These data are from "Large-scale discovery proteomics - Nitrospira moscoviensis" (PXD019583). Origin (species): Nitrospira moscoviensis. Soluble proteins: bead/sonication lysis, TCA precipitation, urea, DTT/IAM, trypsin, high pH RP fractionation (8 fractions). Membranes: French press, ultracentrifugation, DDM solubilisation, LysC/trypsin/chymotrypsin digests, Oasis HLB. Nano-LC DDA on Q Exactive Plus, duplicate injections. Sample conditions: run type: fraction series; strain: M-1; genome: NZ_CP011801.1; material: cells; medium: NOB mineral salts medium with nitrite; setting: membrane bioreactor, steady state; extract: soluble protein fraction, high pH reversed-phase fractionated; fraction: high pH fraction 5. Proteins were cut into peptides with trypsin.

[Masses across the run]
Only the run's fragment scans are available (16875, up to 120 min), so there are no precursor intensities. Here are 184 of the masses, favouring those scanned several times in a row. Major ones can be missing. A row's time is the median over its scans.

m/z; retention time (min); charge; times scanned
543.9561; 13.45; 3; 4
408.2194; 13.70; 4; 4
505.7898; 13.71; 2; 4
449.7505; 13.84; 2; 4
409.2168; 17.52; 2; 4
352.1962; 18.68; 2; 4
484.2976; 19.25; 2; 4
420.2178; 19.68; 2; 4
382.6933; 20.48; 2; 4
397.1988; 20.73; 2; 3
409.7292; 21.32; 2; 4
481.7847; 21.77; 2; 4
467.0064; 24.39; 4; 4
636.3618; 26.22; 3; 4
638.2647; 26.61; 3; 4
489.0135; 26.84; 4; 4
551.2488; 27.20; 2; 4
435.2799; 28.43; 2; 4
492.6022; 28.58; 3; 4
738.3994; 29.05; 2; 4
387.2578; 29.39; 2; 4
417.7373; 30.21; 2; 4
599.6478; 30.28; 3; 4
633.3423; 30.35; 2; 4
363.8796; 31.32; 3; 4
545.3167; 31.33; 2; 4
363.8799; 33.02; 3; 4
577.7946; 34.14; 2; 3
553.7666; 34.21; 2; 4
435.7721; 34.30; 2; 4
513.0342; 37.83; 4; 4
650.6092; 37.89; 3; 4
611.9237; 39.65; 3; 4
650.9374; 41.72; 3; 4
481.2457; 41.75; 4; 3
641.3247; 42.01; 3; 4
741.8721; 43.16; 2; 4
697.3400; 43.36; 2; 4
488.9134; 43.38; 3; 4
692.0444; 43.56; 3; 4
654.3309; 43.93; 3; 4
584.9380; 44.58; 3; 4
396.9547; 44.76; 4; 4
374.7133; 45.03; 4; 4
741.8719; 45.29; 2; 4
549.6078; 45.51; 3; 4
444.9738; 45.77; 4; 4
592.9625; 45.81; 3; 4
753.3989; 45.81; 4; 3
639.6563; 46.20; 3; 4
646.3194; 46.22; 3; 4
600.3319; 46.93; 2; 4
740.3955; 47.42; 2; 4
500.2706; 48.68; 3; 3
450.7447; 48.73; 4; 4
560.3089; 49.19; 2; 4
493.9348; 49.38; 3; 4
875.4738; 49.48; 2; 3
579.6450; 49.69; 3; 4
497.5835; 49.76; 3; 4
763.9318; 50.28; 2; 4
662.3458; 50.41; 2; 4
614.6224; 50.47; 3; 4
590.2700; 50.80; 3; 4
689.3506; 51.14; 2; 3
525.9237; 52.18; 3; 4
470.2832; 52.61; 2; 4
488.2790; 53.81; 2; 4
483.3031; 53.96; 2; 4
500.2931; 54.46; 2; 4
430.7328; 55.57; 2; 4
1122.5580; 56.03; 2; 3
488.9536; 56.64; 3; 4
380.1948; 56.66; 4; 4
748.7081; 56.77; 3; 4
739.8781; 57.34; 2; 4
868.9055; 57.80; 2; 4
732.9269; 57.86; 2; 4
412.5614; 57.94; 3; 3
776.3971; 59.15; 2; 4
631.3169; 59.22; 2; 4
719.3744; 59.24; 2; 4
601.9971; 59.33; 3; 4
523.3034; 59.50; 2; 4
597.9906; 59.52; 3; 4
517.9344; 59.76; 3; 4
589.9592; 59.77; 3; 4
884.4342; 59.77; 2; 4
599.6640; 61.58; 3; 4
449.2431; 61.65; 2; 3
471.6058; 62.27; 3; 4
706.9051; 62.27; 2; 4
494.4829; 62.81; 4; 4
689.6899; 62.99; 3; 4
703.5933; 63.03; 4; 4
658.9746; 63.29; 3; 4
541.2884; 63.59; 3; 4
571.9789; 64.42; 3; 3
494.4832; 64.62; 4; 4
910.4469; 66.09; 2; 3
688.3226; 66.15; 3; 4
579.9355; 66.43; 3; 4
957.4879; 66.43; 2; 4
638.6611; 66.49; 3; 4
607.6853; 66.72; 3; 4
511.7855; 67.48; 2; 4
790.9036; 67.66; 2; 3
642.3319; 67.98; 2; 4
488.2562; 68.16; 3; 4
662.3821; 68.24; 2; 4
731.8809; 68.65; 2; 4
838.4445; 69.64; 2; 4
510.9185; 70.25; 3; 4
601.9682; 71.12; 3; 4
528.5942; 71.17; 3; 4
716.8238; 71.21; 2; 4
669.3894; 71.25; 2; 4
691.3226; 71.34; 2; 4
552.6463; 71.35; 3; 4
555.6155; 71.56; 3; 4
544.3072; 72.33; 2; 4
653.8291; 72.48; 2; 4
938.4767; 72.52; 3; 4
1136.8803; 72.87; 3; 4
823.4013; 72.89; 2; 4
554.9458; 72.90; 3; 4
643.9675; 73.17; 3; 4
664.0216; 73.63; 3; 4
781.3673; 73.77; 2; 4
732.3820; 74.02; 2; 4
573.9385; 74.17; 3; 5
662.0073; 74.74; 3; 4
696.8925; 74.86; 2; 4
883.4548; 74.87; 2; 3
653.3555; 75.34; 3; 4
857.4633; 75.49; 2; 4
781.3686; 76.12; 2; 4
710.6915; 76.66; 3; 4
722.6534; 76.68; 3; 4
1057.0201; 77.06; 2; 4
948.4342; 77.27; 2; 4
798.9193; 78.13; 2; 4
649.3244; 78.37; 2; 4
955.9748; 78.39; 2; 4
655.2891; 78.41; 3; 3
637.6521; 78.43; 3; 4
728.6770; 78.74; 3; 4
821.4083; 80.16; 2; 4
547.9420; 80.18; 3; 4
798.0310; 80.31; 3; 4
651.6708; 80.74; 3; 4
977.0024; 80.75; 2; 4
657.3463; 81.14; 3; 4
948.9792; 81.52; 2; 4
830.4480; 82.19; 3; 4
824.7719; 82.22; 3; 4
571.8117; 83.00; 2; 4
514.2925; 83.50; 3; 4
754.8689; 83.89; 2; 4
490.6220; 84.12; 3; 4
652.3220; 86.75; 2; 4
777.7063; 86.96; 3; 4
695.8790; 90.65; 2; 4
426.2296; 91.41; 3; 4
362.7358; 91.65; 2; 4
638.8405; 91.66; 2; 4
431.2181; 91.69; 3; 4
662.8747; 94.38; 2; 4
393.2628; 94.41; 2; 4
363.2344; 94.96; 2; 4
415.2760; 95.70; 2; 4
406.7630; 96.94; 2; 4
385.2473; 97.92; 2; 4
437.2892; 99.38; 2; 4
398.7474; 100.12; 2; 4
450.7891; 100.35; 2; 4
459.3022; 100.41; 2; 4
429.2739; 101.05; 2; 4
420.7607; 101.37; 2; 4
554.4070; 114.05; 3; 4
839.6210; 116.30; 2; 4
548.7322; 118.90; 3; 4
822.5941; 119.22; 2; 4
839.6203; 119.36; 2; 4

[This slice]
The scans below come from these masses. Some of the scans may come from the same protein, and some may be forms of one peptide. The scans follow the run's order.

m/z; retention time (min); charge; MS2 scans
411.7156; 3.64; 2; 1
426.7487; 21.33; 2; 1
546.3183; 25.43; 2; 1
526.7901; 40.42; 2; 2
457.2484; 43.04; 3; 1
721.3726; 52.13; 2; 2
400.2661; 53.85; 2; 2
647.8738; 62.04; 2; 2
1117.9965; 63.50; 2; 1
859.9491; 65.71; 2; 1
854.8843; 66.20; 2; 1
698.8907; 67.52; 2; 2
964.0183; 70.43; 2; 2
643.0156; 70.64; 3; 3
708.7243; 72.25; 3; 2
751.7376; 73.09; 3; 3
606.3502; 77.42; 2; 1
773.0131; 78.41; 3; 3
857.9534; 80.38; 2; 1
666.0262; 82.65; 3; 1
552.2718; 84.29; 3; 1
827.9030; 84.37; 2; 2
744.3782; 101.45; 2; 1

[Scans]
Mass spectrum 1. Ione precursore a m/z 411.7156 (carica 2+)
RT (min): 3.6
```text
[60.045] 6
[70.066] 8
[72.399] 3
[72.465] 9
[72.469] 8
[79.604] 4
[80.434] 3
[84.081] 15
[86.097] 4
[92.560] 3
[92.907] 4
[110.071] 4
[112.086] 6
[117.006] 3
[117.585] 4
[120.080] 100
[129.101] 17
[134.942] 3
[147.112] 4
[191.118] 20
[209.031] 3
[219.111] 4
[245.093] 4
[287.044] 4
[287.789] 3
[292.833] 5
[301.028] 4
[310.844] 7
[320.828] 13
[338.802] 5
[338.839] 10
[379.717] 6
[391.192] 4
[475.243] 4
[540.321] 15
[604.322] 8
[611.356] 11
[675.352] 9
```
Proposed peptides:
- FAGRPM[+15.9949]K	fairly confident
From: Putative NiFe hydrogenase small subunit (hupS, A0A088NA13)
Ion assignments: y1 at 147.112, y5 at 604.322, y6 at 675.352, b2 at 219.111, y1-H2O at 129.101, y5-CH4SO at 540.321, a2 at 191.118, prec-CH4SO^2 at 379.717, internal-PM[+15.9949] at 245.093, P immonium at 70.066, K-NH3 immonium at 84.081, R-NH3 immonium at 112.086, F immonium at 120.080

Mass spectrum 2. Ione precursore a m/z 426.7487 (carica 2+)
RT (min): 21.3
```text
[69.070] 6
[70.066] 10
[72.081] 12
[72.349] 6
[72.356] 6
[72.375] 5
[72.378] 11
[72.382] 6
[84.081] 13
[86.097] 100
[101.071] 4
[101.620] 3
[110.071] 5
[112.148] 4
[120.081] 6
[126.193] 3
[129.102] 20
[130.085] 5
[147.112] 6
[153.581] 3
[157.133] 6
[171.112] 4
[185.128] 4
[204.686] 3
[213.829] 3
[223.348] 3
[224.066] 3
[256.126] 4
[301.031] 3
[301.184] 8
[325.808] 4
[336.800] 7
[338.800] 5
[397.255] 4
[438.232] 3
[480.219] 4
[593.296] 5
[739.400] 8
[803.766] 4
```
Proposed peptides:
- IGDGIHLK	confident
From: Large ribosomal subunit protein bL25 (rplY, A0A0K2G7Z5)
Ion assignments: y1 at 147.112, y3 at 397.255, y7 at 739.400, b2 at 171.112, b6 at 593.296, y1-H2O at 129.102, y1-NH3 at 130.085, b5-H2O at 438.232, K-NH3 immonium at 84.081, L/I immonium at 86.097, H immonium at 110.071

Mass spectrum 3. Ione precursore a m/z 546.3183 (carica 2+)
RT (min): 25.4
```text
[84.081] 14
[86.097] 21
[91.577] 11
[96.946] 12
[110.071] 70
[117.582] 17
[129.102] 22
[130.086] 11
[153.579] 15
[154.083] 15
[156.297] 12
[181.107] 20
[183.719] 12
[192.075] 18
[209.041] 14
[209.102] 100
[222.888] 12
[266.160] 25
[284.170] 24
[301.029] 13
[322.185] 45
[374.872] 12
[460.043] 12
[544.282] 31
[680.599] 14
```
Proposed peptides:
- AHLILPYHK	confident
From: Adenylosuccinate synthetase (purA, A0A0K2GHK8)
Ion assignments: y2 at 284.170, y4 at 544.282, b2 at 209.102, b3 at 322.185, y1-H2O at 129.102, y1-NH3 at 130.086, y2-H2O at 266.160, a2 at 181.107, K-NH3 immonium at 84.081, L/I immonium at 86.097, H immonium at 110.071

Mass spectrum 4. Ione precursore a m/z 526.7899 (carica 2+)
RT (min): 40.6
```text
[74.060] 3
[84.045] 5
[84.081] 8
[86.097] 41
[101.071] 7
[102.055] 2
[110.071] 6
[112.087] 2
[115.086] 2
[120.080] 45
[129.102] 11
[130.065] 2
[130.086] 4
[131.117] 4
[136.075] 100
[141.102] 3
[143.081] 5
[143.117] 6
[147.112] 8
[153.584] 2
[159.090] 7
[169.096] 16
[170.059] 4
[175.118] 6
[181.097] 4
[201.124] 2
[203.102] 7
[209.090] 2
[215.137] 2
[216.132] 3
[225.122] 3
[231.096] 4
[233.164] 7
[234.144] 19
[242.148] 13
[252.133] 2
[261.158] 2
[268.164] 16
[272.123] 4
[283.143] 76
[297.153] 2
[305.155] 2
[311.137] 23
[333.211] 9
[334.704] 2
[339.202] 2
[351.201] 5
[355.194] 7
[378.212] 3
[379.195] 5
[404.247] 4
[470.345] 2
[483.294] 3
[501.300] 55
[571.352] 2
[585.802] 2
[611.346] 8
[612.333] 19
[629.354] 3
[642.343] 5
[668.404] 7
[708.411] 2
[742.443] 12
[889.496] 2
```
Proposed peptides:
- YFIQPAVSK	confident
From: Uncharacterized protein (NITMOv2_1321, A0A0K2GA47)
Ion assignments: y1 at 147.112, y2 at 234.144, y3 at 333.211, y4 at 404.247, y5 at 501.300, y6 at 629.354, y7 at 742.443, b2 at 311.137, y1-H2O at 129.102, y1-NH3 at 130.086, y2-H2O at 216.132, y5-H2O at 483.294, y5-H2O^2 at 242.148, y6-H2O at 611.346, y6-NH3 at 612.333, a2 at 283.143, internal-PA-CO at 141.102, internal-PA at 169.096, internal-FI-CO at 233.164, internal-FI at 261.158, internal-PAV at 268.164, internal-QPA at 297.153, internal-IQP at 339.202, internal-PAVS at 355.194, Q-NH3 immonium at 84.045, K-NH3 immonium at 84.081, L/I immonium at 86.097, Q immonium at 101.071, F immonium at 120.080, Y immonium at 136.075

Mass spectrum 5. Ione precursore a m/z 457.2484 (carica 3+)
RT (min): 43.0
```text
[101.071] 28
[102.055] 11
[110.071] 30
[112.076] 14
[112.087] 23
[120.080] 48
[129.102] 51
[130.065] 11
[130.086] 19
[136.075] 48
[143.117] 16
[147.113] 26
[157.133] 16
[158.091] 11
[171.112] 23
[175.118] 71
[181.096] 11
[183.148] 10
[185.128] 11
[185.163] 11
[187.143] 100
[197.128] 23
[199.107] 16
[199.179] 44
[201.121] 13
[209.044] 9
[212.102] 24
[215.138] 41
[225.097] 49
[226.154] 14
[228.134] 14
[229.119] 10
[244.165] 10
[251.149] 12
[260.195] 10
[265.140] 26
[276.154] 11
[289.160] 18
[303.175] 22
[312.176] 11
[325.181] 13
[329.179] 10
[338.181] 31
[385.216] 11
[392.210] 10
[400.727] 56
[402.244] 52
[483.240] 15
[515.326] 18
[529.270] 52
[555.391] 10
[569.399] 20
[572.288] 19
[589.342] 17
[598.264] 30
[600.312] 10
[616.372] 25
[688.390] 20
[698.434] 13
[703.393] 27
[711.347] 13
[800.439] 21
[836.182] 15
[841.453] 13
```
Proposed peptides:
- SHIVDTTTLLNR	confident
From: Adenylosuccinate synthetase (purA, A0A0K2GHK8)
Ion assignments: y1 at 175.118, y2 at 289.160, y3 at 402.244, y4 at 515.326, y5 at 616.372, b2 at 225.097, b3 at 338.181, y1-NH3 at 158.091, y3-NH3 at 385.216, y7-H2O^2 at 400.727, H immonium at 110.071, R-NH3 immonium at 112.087

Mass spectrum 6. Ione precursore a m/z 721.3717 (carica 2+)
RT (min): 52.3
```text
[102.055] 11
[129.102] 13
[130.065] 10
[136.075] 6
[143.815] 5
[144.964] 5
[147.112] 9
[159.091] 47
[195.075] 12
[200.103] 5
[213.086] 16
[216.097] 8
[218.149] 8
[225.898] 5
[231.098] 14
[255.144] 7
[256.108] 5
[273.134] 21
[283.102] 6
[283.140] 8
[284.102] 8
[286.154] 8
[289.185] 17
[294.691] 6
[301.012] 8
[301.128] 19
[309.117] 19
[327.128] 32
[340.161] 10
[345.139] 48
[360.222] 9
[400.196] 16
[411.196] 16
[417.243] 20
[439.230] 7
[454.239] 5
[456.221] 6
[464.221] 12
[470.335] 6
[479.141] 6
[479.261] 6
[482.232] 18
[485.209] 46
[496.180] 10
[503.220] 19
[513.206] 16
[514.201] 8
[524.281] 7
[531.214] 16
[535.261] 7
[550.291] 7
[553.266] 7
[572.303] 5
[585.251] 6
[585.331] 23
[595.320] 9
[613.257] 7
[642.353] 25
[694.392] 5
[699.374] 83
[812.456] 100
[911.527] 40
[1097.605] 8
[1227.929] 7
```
Proposed peptides:
- ETNWVIGGPAGAAAK	confident
From: Sigma-54 dependent transcriptional regulator (NITMOv2_0015, A0A0K2G6I8)
Ion assignments: y1 at 147.112, y2 at 218.149, y3 at 289.185, y4 at 360.222, y5 at 417.243, y7 at 585.331, y8 at 642.353, y9 at 699.374, y10 at 812.456, y11 at 911.527, y12 at 1097.605, b2 at 231.098, b3 at 345.139, b4 at 531.214, y1-H2O at 129.102, b2-H2O at 213.086, b3-H2O at 327.128, b4-H2O at 513.206, b5-NH3 at 613.257, a1 at 102.055, a4 at 503.220, internal-AGA at 200.103, internal-TN at 216.097, internal-NW-CO at 273.134, internal-GGPA at 283.140, internal-WV at 286.154, internal-NW at 301.128, internal-NWV at 400.196, internal-PAGAAA at 439.230, W immonium at 159.091

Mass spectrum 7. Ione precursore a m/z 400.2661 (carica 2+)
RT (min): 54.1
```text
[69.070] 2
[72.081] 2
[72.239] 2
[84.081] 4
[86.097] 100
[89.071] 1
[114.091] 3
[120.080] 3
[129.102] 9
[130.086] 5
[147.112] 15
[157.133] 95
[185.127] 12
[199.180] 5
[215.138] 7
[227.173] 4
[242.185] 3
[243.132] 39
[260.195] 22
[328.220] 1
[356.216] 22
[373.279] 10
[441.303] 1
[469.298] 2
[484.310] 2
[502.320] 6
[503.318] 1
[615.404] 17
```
Proposed peptides:
- AILEILK	confident
From: Small ribosomal subunit protein uS8 (rpsH, A0A0K2G9M0)
Ion assignments: y1 at 147.112, y2 at 260.195, y3 at 373.279, y4 at 502.320, y5 at 615.404, b2 at 185.127, y1-H2O at 129.102, y1-NH3 at 130.086, y2-H2O at 242.185, y4-H2O at 484.310, a2 at 157.133, internal-IL-CO at 199.180, internal-LE-CO at 215.138, internal-IL at 227.173, internal-LE at 243.132, internal-ILE at 356.216, internal-ILEI at 469.298, K-NH3 immonium at 84.081, L/I immonium at 86.097

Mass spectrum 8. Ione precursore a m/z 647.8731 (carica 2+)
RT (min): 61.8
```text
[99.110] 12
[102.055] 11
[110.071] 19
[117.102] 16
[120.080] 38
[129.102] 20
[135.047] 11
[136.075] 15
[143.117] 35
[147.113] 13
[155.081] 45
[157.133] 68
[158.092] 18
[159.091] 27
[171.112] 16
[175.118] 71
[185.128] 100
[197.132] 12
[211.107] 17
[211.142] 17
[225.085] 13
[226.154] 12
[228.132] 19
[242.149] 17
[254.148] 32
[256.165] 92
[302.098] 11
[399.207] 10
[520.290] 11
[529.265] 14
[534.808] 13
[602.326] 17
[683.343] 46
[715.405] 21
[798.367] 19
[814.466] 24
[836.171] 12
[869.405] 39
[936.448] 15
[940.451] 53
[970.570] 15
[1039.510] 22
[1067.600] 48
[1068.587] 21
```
Proposed peptides:
- VQPGVVLAELNR	confident
From: D-lactate dehydrogenase (cytochrome) (NITMOv2_1866, A0A0K2GBE0)
Ion assignments: y1 at 175.118, y5 at 602.326, y6 at 715.405, y7 at 814.466, y9 at 970.570, y10 at 1067.600, b2 at 228.132, y1-NH3 at 158.092, b2-NH3 at 211.107, internal-PGV at 254.148, internal-GVV at 256.165, E immonium at 102.055

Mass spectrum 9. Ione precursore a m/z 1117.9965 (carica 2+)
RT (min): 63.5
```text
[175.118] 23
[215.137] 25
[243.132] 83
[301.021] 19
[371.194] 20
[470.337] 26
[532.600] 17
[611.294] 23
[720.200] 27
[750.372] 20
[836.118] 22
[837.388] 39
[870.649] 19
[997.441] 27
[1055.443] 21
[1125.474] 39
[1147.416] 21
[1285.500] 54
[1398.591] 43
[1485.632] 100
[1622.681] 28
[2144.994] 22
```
Proposed peptides:
- ELIEQHSLC[+57.0215]AGC[+57.0215]PESMAFR	confident
From: Pyruvate:ferredoxin oxidoreductase, beta subunit (porB, A0A0K2G8G1)
Ion assignments: y1 at 175.118, y5 at 611.294, y7 at 837.388, y10 at 1125.474, y11 at 1285.500, y13 at 1485.632, y14 at 1622.681, b2 at 243.132, b6 at 750.372, b12 at 1398.591, a2 at 215.137

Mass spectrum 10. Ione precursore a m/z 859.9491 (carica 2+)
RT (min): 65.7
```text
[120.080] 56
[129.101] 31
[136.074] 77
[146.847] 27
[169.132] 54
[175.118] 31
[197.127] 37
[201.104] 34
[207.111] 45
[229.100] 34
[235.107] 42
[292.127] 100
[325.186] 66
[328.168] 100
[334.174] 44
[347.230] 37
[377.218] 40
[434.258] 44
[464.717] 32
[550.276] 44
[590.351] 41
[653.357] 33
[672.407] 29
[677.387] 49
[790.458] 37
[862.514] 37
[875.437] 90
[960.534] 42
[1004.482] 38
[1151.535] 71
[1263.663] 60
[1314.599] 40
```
Proposed peptides:
- MPVQDTSVALSGVSSLK	confident
From: Fibronectin type-III domain-containing protein (NITMOv2_3374, A0A0K2GFN6)
Ion assignments: y3 at 347.230, y4 at 434.258, y6 at 590.351, y7 at 677.387, y8 at 790.458, y13 at 1263.663, b2 at 229.100, b3 at 328.168, y1-H2O at 129.101, a2 at 201.104, internal-PVQ at 325.186

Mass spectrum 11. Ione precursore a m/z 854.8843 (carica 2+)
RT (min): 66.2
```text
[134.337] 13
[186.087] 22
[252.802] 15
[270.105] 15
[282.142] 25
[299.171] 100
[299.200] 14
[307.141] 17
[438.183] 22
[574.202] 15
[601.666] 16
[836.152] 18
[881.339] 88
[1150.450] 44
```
Proposed peptides:
- QGLLFGPDPSSGDMC[+57.0215]K	fairly confident
From: D-lactate dehydrogenase (cytochrome) (NITMOv2_1866, A0A0K2GBE0)
Ion assignments: y2 at 307.141, y3 at 438.183, y8 at 881.339, y11 at 1150.450, b2 at 186.087, b3 at 299.171, b3-NH3 at 282.142

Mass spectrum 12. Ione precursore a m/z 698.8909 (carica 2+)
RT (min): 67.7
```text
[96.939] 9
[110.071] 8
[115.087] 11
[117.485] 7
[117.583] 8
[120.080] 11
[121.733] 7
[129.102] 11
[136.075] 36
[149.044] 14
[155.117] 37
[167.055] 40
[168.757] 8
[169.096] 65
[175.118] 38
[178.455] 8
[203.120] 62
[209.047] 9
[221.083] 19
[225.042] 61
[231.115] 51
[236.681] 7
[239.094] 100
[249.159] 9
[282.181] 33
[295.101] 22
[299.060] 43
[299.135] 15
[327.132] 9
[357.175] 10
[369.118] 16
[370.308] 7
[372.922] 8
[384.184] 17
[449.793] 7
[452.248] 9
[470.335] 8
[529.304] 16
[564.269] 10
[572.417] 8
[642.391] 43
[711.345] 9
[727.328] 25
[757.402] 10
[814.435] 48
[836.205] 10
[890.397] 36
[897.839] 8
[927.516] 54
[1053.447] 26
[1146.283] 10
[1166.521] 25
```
Proposed peptides:
- TSPAILGDLPASVR	fairly confident
From: VWFA domain-containing protein (NITMOv2_4068, A0A0K2GIM2)
Ion assignments: y1 at 175.118, y5 at 529.304, y6 at 642.391, y7 at 757.402, y8 at 814.435, y9 at 927.516, b4 at 357.175, b5-H2O at 452.248

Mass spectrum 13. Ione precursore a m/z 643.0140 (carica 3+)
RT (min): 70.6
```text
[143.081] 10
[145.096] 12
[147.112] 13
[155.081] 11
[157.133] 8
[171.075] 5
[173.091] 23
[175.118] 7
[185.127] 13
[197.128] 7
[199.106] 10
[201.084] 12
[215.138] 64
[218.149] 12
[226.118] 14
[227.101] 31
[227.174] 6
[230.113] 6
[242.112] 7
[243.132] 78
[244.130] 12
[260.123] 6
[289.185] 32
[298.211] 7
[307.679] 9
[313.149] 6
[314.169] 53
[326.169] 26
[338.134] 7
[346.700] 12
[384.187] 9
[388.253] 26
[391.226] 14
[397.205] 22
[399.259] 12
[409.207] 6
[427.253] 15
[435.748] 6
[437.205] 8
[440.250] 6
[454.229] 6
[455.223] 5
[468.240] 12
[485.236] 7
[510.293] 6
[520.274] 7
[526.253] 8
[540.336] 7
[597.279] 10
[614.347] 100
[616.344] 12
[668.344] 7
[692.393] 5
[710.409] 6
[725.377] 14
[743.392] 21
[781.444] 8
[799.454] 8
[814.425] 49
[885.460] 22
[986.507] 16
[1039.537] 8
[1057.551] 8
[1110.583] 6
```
Proposed peptides:
- LEALLTSAAATAAEPEVAAK	confident
From: Large ribosomal subunit protein bL25 (rplY, A0A0K2G7Z5)
Ion assignments: y1 at 147.112, y2 at 218.149, y3 at 289.185, y3^2 at 145.096, y4 at 388.253, y6 at 614.347, y6^2 at 307.679, y7 at 743.392, y8 at 814.425, y9 at 885.460, y10 at 986.507, y11 at 1057.551, b2 at 243.132, b3 at 314.169, b4 at 427.253, b5 at 540.336, b8 at 799.454, y7-H2O at 725.377, y11-H2O at 1039.537, y11-H2O^2 at 520.274, y12-H2O at 1110.583, b7-H2O at 710.409, b8-H2O at 781.444, a2 at 215.138, a4 at 399.259, internal-AA at 143.081, internal-AT-H2O at 155.081, internal-AL-CO at 157.133, internal-AT at 173.091, internal-AL at 185.127, internal-EP-CO at 199.106, internal-EA at 201.084, internal-EP at 227.101, internal-LL at 227.174, internal-SAA at 230.113, internal-TSA-H2O at 242.112, internal-TSA at 260.123, internal-ALL at 298.211, internal-PEV at 326.169, internal-PEVA at 397.205, internal-PEVAA at 468.240

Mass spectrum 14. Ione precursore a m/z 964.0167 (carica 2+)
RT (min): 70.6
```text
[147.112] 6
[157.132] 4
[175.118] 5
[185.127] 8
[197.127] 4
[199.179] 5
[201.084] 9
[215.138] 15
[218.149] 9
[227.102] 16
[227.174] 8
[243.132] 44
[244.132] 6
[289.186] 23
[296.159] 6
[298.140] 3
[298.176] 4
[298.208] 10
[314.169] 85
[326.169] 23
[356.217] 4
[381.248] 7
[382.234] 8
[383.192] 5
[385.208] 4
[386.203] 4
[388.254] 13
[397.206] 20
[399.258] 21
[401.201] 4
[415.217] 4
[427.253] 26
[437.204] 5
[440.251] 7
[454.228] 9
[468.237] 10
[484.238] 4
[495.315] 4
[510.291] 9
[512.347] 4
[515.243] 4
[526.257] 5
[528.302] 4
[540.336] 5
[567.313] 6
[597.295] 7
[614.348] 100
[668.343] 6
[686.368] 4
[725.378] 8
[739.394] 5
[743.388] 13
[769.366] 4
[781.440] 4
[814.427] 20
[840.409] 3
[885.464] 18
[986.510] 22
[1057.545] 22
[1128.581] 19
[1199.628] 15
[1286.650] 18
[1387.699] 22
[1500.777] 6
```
The same neutral mass as scan 13, at another charge and at about the same time. Shared peaks include scan 13's y3, y4, y6, y7, y8, y9, y10 and y11.
Proposed peptides:
- LEALLTSAAATAAEPEVAAK	confident
From: Large ribosomal subunit protein bL25 (rplY, A0A0K2G7Z5)
Ion assignments: y1 at 147.112, y2 at 218.149, y3 at 289.186, y4 at 388.254, y6 at 614.348, y7 at 743.388, y8 at 814.427, y9 at 885.464, y10 at 986.510, y11 at 1057.545, y12 at 1128.581, y13 at 1199.628, y14 at 1286.650, y15 at 1387.699, y16 at 1500.777, b2 at 243.132, b3 at 314.169, b4 at 427.253, b5 at 540.336, y7-H2O at 725.378, b3-H2O at 296.159, b8-H2O at 781.440, a2 at 215.138, a4 at 399.258, internal-AL-CO at 157.132, internal-AL at 185.127, internal-LL-CO at 199.179, internal-EA at 201.084, internal-EP at 227.102, internal-LL at 227.174, internal-AEP at 298.140, internal-PEV at 326.169, internal-PEVA at 397.206

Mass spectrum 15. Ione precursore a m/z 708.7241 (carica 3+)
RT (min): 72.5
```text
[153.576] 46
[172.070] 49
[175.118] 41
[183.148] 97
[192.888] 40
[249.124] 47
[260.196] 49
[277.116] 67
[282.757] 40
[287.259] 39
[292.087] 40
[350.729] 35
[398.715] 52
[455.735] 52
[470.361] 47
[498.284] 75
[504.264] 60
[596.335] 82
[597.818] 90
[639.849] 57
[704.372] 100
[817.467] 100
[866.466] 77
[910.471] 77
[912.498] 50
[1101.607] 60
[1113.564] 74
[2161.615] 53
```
Proposed peptides:
- KRGPELDNIGNLLTVDEIK	fairly confident
From: Putative Monoheme cytochrome c (NITMOv2_0733, A0A0K2G8I5)
Ion assignments: y2 at 260.196, y4 at 504.264, y6 at 704.372, y7 at 817.467, y10 at 1101.607, b7^2 at 398.715, b8 at 910.471, b8^2 at 455.735, b11^2 at 597.818

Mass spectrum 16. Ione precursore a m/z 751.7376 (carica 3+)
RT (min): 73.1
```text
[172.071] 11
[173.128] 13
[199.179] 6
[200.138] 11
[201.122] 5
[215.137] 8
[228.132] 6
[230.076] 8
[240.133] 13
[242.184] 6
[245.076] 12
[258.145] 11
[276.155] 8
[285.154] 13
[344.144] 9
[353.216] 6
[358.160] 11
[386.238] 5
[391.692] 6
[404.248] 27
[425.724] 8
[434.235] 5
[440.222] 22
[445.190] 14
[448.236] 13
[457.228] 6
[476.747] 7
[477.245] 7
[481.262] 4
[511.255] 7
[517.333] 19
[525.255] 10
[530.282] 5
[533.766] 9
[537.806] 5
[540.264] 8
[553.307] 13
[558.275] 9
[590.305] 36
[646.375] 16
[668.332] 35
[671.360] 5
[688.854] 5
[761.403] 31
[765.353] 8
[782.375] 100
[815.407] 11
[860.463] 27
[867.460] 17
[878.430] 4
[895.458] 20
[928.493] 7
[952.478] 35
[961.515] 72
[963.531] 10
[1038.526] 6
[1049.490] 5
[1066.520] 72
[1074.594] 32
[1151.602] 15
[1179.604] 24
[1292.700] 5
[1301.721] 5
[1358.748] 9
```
Proposed peptides:
- RGPELDNIGNLLTVDEIKEK	confident
From: Putative Monoheme cytochrome c (NITMOv2_0733, A0A0K2G8I5)
Ion assignments: y2 at 276.155, y3 at 404.248, y4 at 517.333, y5 at 646.375, y6 at 761.403, y7 at 860.463, y8 at 961.515, y8^2 at 481.262, y9 at 1074.594, y9^2 at 537.806, y11 at 1301.721, y12 at 1358.748, b4 at 440.222, b5 at 553.307, b6 at 668.332, b7 at 782.375, b7^2 at 391.692, b8 at 895.458, b8^2 at 448.236, b9 at 952.478, b9^2 at 476.747, b10 at 1066.520, b10^2 at 533.766, b11 at 1179.604, b11^2 at 590.305, b12 at 1292.700, y2-H2O at 258.145, y3-H2O at 386.238, y12-NH3^2 at 671.360, b7-NH3 at 765.353, b8-NH3 at 878.430, b10-NH3 at 1049.490, b10-NH3^2 at 525.255, b13-NH3^2 at 688.854, a8 at 867.460, a10 at 1038.526, internal-GN at 172.071, internal-TV-CO at 173.128, internal-NI-CO at 200.138, internal-TV at 201.122, internal-LT at 215.137, internal-NI at 228.132, internal-DN at 230.076, internal-IK at 242.184, internal-DE at 245.076, internal-NIG at 285.154, internal-VDE at 344.144, internal-ELD at 358.160, internal-TVDE at 445.190, internal-VDEI at 457.228, b9^2 iso1 at 477.245

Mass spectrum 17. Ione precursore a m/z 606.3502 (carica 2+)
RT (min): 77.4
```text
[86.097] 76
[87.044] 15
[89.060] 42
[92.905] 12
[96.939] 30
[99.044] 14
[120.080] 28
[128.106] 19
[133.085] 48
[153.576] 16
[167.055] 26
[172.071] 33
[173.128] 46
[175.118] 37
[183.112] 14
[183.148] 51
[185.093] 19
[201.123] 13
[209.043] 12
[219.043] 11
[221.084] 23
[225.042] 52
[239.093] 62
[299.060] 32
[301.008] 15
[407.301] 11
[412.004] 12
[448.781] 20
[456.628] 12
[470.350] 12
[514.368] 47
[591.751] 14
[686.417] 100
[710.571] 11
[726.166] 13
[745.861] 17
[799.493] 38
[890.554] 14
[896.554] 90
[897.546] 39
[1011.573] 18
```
Proposed peptides:
- VTDPIGDLLIR	confident
From: Small ribosomal subunit protein uS8 (rpsH, A0A0K2G9M0)
Ion assignments: y1 at 175.118, y4 at 514.368, y6 at 686.417, y7 at 799.493, y8 at 896.554, y8^2 at 448.781, y9 at 1011.573, b2 at 201.123, b2-H2O at 183.112, a2 at 173.128, L/I immonium at 86.097

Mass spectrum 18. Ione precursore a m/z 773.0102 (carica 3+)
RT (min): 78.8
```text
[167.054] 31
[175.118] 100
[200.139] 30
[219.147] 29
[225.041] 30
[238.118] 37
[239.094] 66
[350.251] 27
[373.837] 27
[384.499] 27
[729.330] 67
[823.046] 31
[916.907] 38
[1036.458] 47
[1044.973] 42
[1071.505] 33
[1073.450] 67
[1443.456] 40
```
Proposed peptides: not identified

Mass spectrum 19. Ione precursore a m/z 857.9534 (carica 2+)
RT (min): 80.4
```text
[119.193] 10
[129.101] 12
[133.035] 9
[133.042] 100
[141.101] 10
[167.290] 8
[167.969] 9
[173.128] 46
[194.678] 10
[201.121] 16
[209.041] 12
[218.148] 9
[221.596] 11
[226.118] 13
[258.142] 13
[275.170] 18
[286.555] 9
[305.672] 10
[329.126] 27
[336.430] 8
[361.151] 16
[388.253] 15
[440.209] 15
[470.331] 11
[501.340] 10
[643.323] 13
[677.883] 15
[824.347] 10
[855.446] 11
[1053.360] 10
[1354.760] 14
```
Proposed peptides:
- TVC[+57.0215]PAGVDVSDLILQK	fairly confident
From: D-lactate dehydrogenase (cytochrome) (NITMOv2_1866, A0A0K2GBE0)
Ion assignments: y2 at 275.170, y3 at 388.253, y4 at 501.340, y13 at 1354.760, y13^2 at 677.883, b2 at 201.121, b3 at 361.151, y1-H2O at 129.101, y2-NH3 at 258.142, a2 at 173.128, internal-PAG at 226.118, internal-C[+57.0215]PA at 329.126, internal-PAGVD at 440.209, C(cam) immonium at 133.042

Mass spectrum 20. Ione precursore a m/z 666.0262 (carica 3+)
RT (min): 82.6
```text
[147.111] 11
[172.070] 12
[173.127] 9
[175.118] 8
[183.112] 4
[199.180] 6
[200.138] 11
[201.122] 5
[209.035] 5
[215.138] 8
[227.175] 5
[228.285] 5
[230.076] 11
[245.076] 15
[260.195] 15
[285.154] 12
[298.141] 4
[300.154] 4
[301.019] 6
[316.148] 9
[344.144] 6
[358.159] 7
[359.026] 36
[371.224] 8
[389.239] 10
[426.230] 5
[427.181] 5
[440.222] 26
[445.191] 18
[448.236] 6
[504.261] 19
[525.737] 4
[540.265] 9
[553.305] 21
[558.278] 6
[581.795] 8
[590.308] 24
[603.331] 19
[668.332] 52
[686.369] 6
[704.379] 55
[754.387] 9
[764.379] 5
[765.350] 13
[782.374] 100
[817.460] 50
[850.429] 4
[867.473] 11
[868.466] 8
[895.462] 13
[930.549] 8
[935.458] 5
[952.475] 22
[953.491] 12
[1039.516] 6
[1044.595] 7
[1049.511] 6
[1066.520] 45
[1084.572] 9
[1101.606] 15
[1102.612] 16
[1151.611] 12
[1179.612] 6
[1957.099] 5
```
Compared with scan 15, this peptide measures about 128.09 Da lighter. Recurring here: that scan's y2, y4, y6, y7 and y10. Shifted by that mass: scan 15's b8 to 782.374 (b7 here).
Proposed peptides:
- RGPELDNIGNLLTVDEIK	confident
From: Putative Monoheme cytochrome c (NITMOv2_0733, A0A0K2G8I5)
Ion assignments: y1 at 147.111, y2 at 260.195, y3 at 389.239, y4 at 504.261, y5 at 603.331, y6 at 704.379, y7 at 817.460, y8 at 930.549, y9 at 1044.595, y10 at 1101.606, b4 at 440.222, b5 at 553.305, b6 at 668.332, b7 at 782.374, b8 at 895.462, b8^2 at 448.236, b9 at 952.475, b10 at 1066.520, b11 at 1179.612, b11^2 at 590.308, y3-H2O at 371.224, y6-H2O at 686.369, y10-NH3 at 1084.572, b7-NH3 at 765.350, b9-NH3 at 935.458, b10-NH3 at 1049.511, b11-NH3^2 at 581.795, a11 at 1151.611, internal-GN at 172.070, internal-TV-CO at 173.127, internal-TV-H2O at 183.112, internal-LL-CO at 199.180, internal-TV at 201.122, internal-LT at 215.138, internal-LL at 227.175, internal-DN at 230.076, internal-DE at 245.076, internal-NIG at 285.154, internal-TVD-H2O at 298.141, internal-TVD at 316.148, internal-VDE at 344.144, internal-ELD at 358.159, internal-TVDE at 445.191, y10 iso1 at 1102.612

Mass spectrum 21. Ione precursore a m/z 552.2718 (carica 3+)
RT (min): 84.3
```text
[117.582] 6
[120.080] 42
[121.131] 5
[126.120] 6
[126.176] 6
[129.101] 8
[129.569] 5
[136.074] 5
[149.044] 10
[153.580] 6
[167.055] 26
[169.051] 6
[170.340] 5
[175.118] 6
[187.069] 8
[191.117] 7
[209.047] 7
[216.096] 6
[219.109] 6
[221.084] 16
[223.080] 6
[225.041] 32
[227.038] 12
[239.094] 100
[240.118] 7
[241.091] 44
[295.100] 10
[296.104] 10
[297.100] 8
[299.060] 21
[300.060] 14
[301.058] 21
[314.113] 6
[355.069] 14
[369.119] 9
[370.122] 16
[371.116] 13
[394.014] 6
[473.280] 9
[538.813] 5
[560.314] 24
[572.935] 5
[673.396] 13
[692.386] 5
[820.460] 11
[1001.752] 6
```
Proposed peptides:
- AFGESDVEFLSQVAR	fairly confident
From: Sigma-54 dependent transcriptional regulator (NITMOv2_0015, A0A0K2G6I8)
Ion assignments: y1 at 175.118, y4 at 473.280, y5 at 560.314, y6 at 673.396, y7 at 820.460, b2 at 219.109, a2 at 191.117, F immonium at 120.080

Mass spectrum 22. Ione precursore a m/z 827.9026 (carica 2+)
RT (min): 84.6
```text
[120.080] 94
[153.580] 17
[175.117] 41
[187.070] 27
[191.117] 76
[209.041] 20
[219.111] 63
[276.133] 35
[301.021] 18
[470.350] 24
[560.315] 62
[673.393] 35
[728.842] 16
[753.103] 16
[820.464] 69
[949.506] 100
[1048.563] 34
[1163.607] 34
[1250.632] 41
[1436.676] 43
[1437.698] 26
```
The same neutral mass as scan 21, in a different charge state and at about the same time. The peaks in common include that scan's b2, y1, y5, y6 and y7.
Proposed peptides:
- AFGESDVEFLSQVAR	confident
From: Sigma-54 dependent transcriptional regulator (NITMOv2_0015, A0A0K2G6I8)
Ion assignments: y1 at 175.117, y5 at 560.315, y6 at 673.393, y7 at 820.464, y8 at 949.506, y9 at 1048.563, y10 at 1163.607, y11 at 1250.632, y13 at 1436.676, b2 at 219.111, b3 at 276.133, a2 at 191.117, internal-GE at 187.070, F immonium at 120.080

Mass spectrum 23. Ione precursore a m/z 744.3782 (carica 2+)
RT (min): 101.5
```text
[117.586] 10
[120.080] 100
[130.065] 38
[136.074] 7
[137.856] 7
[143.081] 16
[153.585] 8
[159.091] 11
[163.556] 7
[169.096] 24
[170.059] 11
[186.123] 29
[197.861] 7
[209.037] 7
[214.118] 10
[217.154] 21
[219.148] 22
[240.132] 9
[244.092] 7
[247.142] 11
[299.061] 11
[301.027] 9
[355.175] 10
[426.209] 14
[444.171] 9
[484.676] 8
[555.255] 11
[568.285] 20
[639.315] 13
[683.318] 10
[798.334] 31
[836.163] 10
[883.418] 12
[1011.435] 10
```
Proposed peptides:
- AAAPAWAEQDIFVV	fairly confident
From: Putative NiFe hydrogenase small subunit (hupS, A0A088NA13)
Ion assignments: y2 at 217.154, b2 at 143.081, b3 at 214.118, b6 at 568.285, b7 at 639.315, a3 at 186.123, internal-AP at 169.096, internal-FV-CO at 219.148, internal-AAP at 240.132, internal-QD at 244.092, internal-FV at 247.142, internal-PAW at 355.175, internal-APAW at 426.209, internal-AEQD at 444.171, internal-PAWAE at 555.255, F immonium at 120.080, W immonium at 159.091

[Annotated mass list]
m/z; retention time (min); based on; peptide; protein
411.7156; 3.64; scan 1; FAGRPM[+15.9949]K; hupS
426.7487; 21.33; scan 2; IGDGIHLK; rplY
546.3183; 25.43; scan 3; AHLILPYHK; purA
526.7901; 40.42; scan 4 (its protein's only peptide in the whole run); YFIQPAVSK; Uncharacterized protein (A0A0K2GA47) (rests on one peptide)
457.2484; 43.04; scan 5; SHIVDTTTLLNR; purA
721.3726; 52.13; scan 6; ETNWVIGGPAGAAAK; Sigma-54 dependent transcriptional regulator (A0A0K2G6I8)
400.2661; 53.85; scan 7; AILEILK; rpsH
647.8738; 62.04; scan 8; VQPGVVLAELNR; D-lactate dehydrogenase (cytochrome) (A0A0K2GBE0)
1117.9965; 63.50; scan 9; ELIEQHSLC[+57.0215]AGC[+57.0215]PESMAFR; porB
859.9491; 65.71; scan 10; MPVQDTSVALSGVSSLK; Fibronectin type-III domain-containing protein (A0A0K2GFN6)
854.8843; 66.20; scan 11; QGLLFGPDPSSGDMC[+57.0215]K; D-lactate dehydrogenase (cytochrome) (A0A0K2GBE0)
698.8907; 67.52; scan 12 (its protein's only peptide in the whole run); TSPAILGDLPASVR; VWFA domain-containing protein (A0A0K2GIM2) (rests on one peptide)
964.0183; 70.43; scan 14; LEALLTSAAATAAEPEVAAK; rplY
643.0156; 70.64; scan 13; LEALLTSAAATAAEPEVAAK; rplY
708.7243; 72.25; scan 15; KRGPELDNIGNLLTVDEIK; Putative Monoheme cytochrome c (A0A0K2G8I5)
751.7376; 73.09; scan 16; RGPELDNIGNLLTVDEIKEK; Putative Monoheme cytochrome c (A0A0K2G8I5)
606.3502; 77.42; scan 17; VTDPIGDLLIR; rpsH
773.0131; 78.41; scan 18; unknown; -
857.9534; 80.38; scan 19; TVC[+57.0215]PAGVDVSDLILQK; D-lactate dehydrogenase (cytochrome) (A0A0K2GBE0)
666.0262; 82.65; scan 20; RGPELDNIGNLLTVDEIK; Putative Monoheme cytochrome c (A0A0K2G8I5)
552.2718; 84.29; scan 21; AFGESDVEFLSQVAR; Sigma-54 dependent transcriptional regulator (A0A0K2G6I8)
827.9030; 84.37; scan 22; AFGESDVEFLSQVAR; Sigma-54 dependent transcriptional regulator (A0A0K2G6I8)
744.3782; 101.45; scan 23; AAAPAWAEQDIFVV; hupS

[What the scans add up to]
- Scans 1 and 23: 2 peptides of Putative NiFe hydrogenase small subunit (hupS, A0A088NA13). These scans cover residues 88-94 and 307-320 of its 320 residues.
- Scans 2, 13 and 14: 2 peptides of Large ribosomal subunit protein bL25 (rplY, A0A0K2G7Z5). These scans cover residues 155-162 and 192-211 of its 260 residues.
- Scans 3 and 5: 2 peptides of Adenylosuccinate synthetase (purA, A0A0K2GHK8). These scans cover residues 103-111 and 199-210 of its 438 residues.
- Scans 6, 21 and 22: 2 peptides of Sigma-54 dependent transcriptional regulator (NITMOv2_0015, A0A0K2G6I8). These scans cover residues 175-189 and 683-697 of its 718 residues.
- Scans 7 and 17: 2 peptides of Small ribosomal subunit protein uS8 (rpsH, A0A0K2G9M0). These scans cover residues 2-12 and 34-40 of its 131 residues.
- Scans 8, 11 and 19: 3 peptides of D-lactate dehydrogenase (cytochrome) (NITMOv2_1866, A0A0K2GBE0). These scans cover residues 133-144, 149-164 and 611-626 of its 965 residues.
- Scans 15, 16 and 20: 3 peptides of Putative Monoheme cytochrome c (NITMOv2_0733, A0A0K2G8I5). These scans cover residues 190-210 of its 268 residues.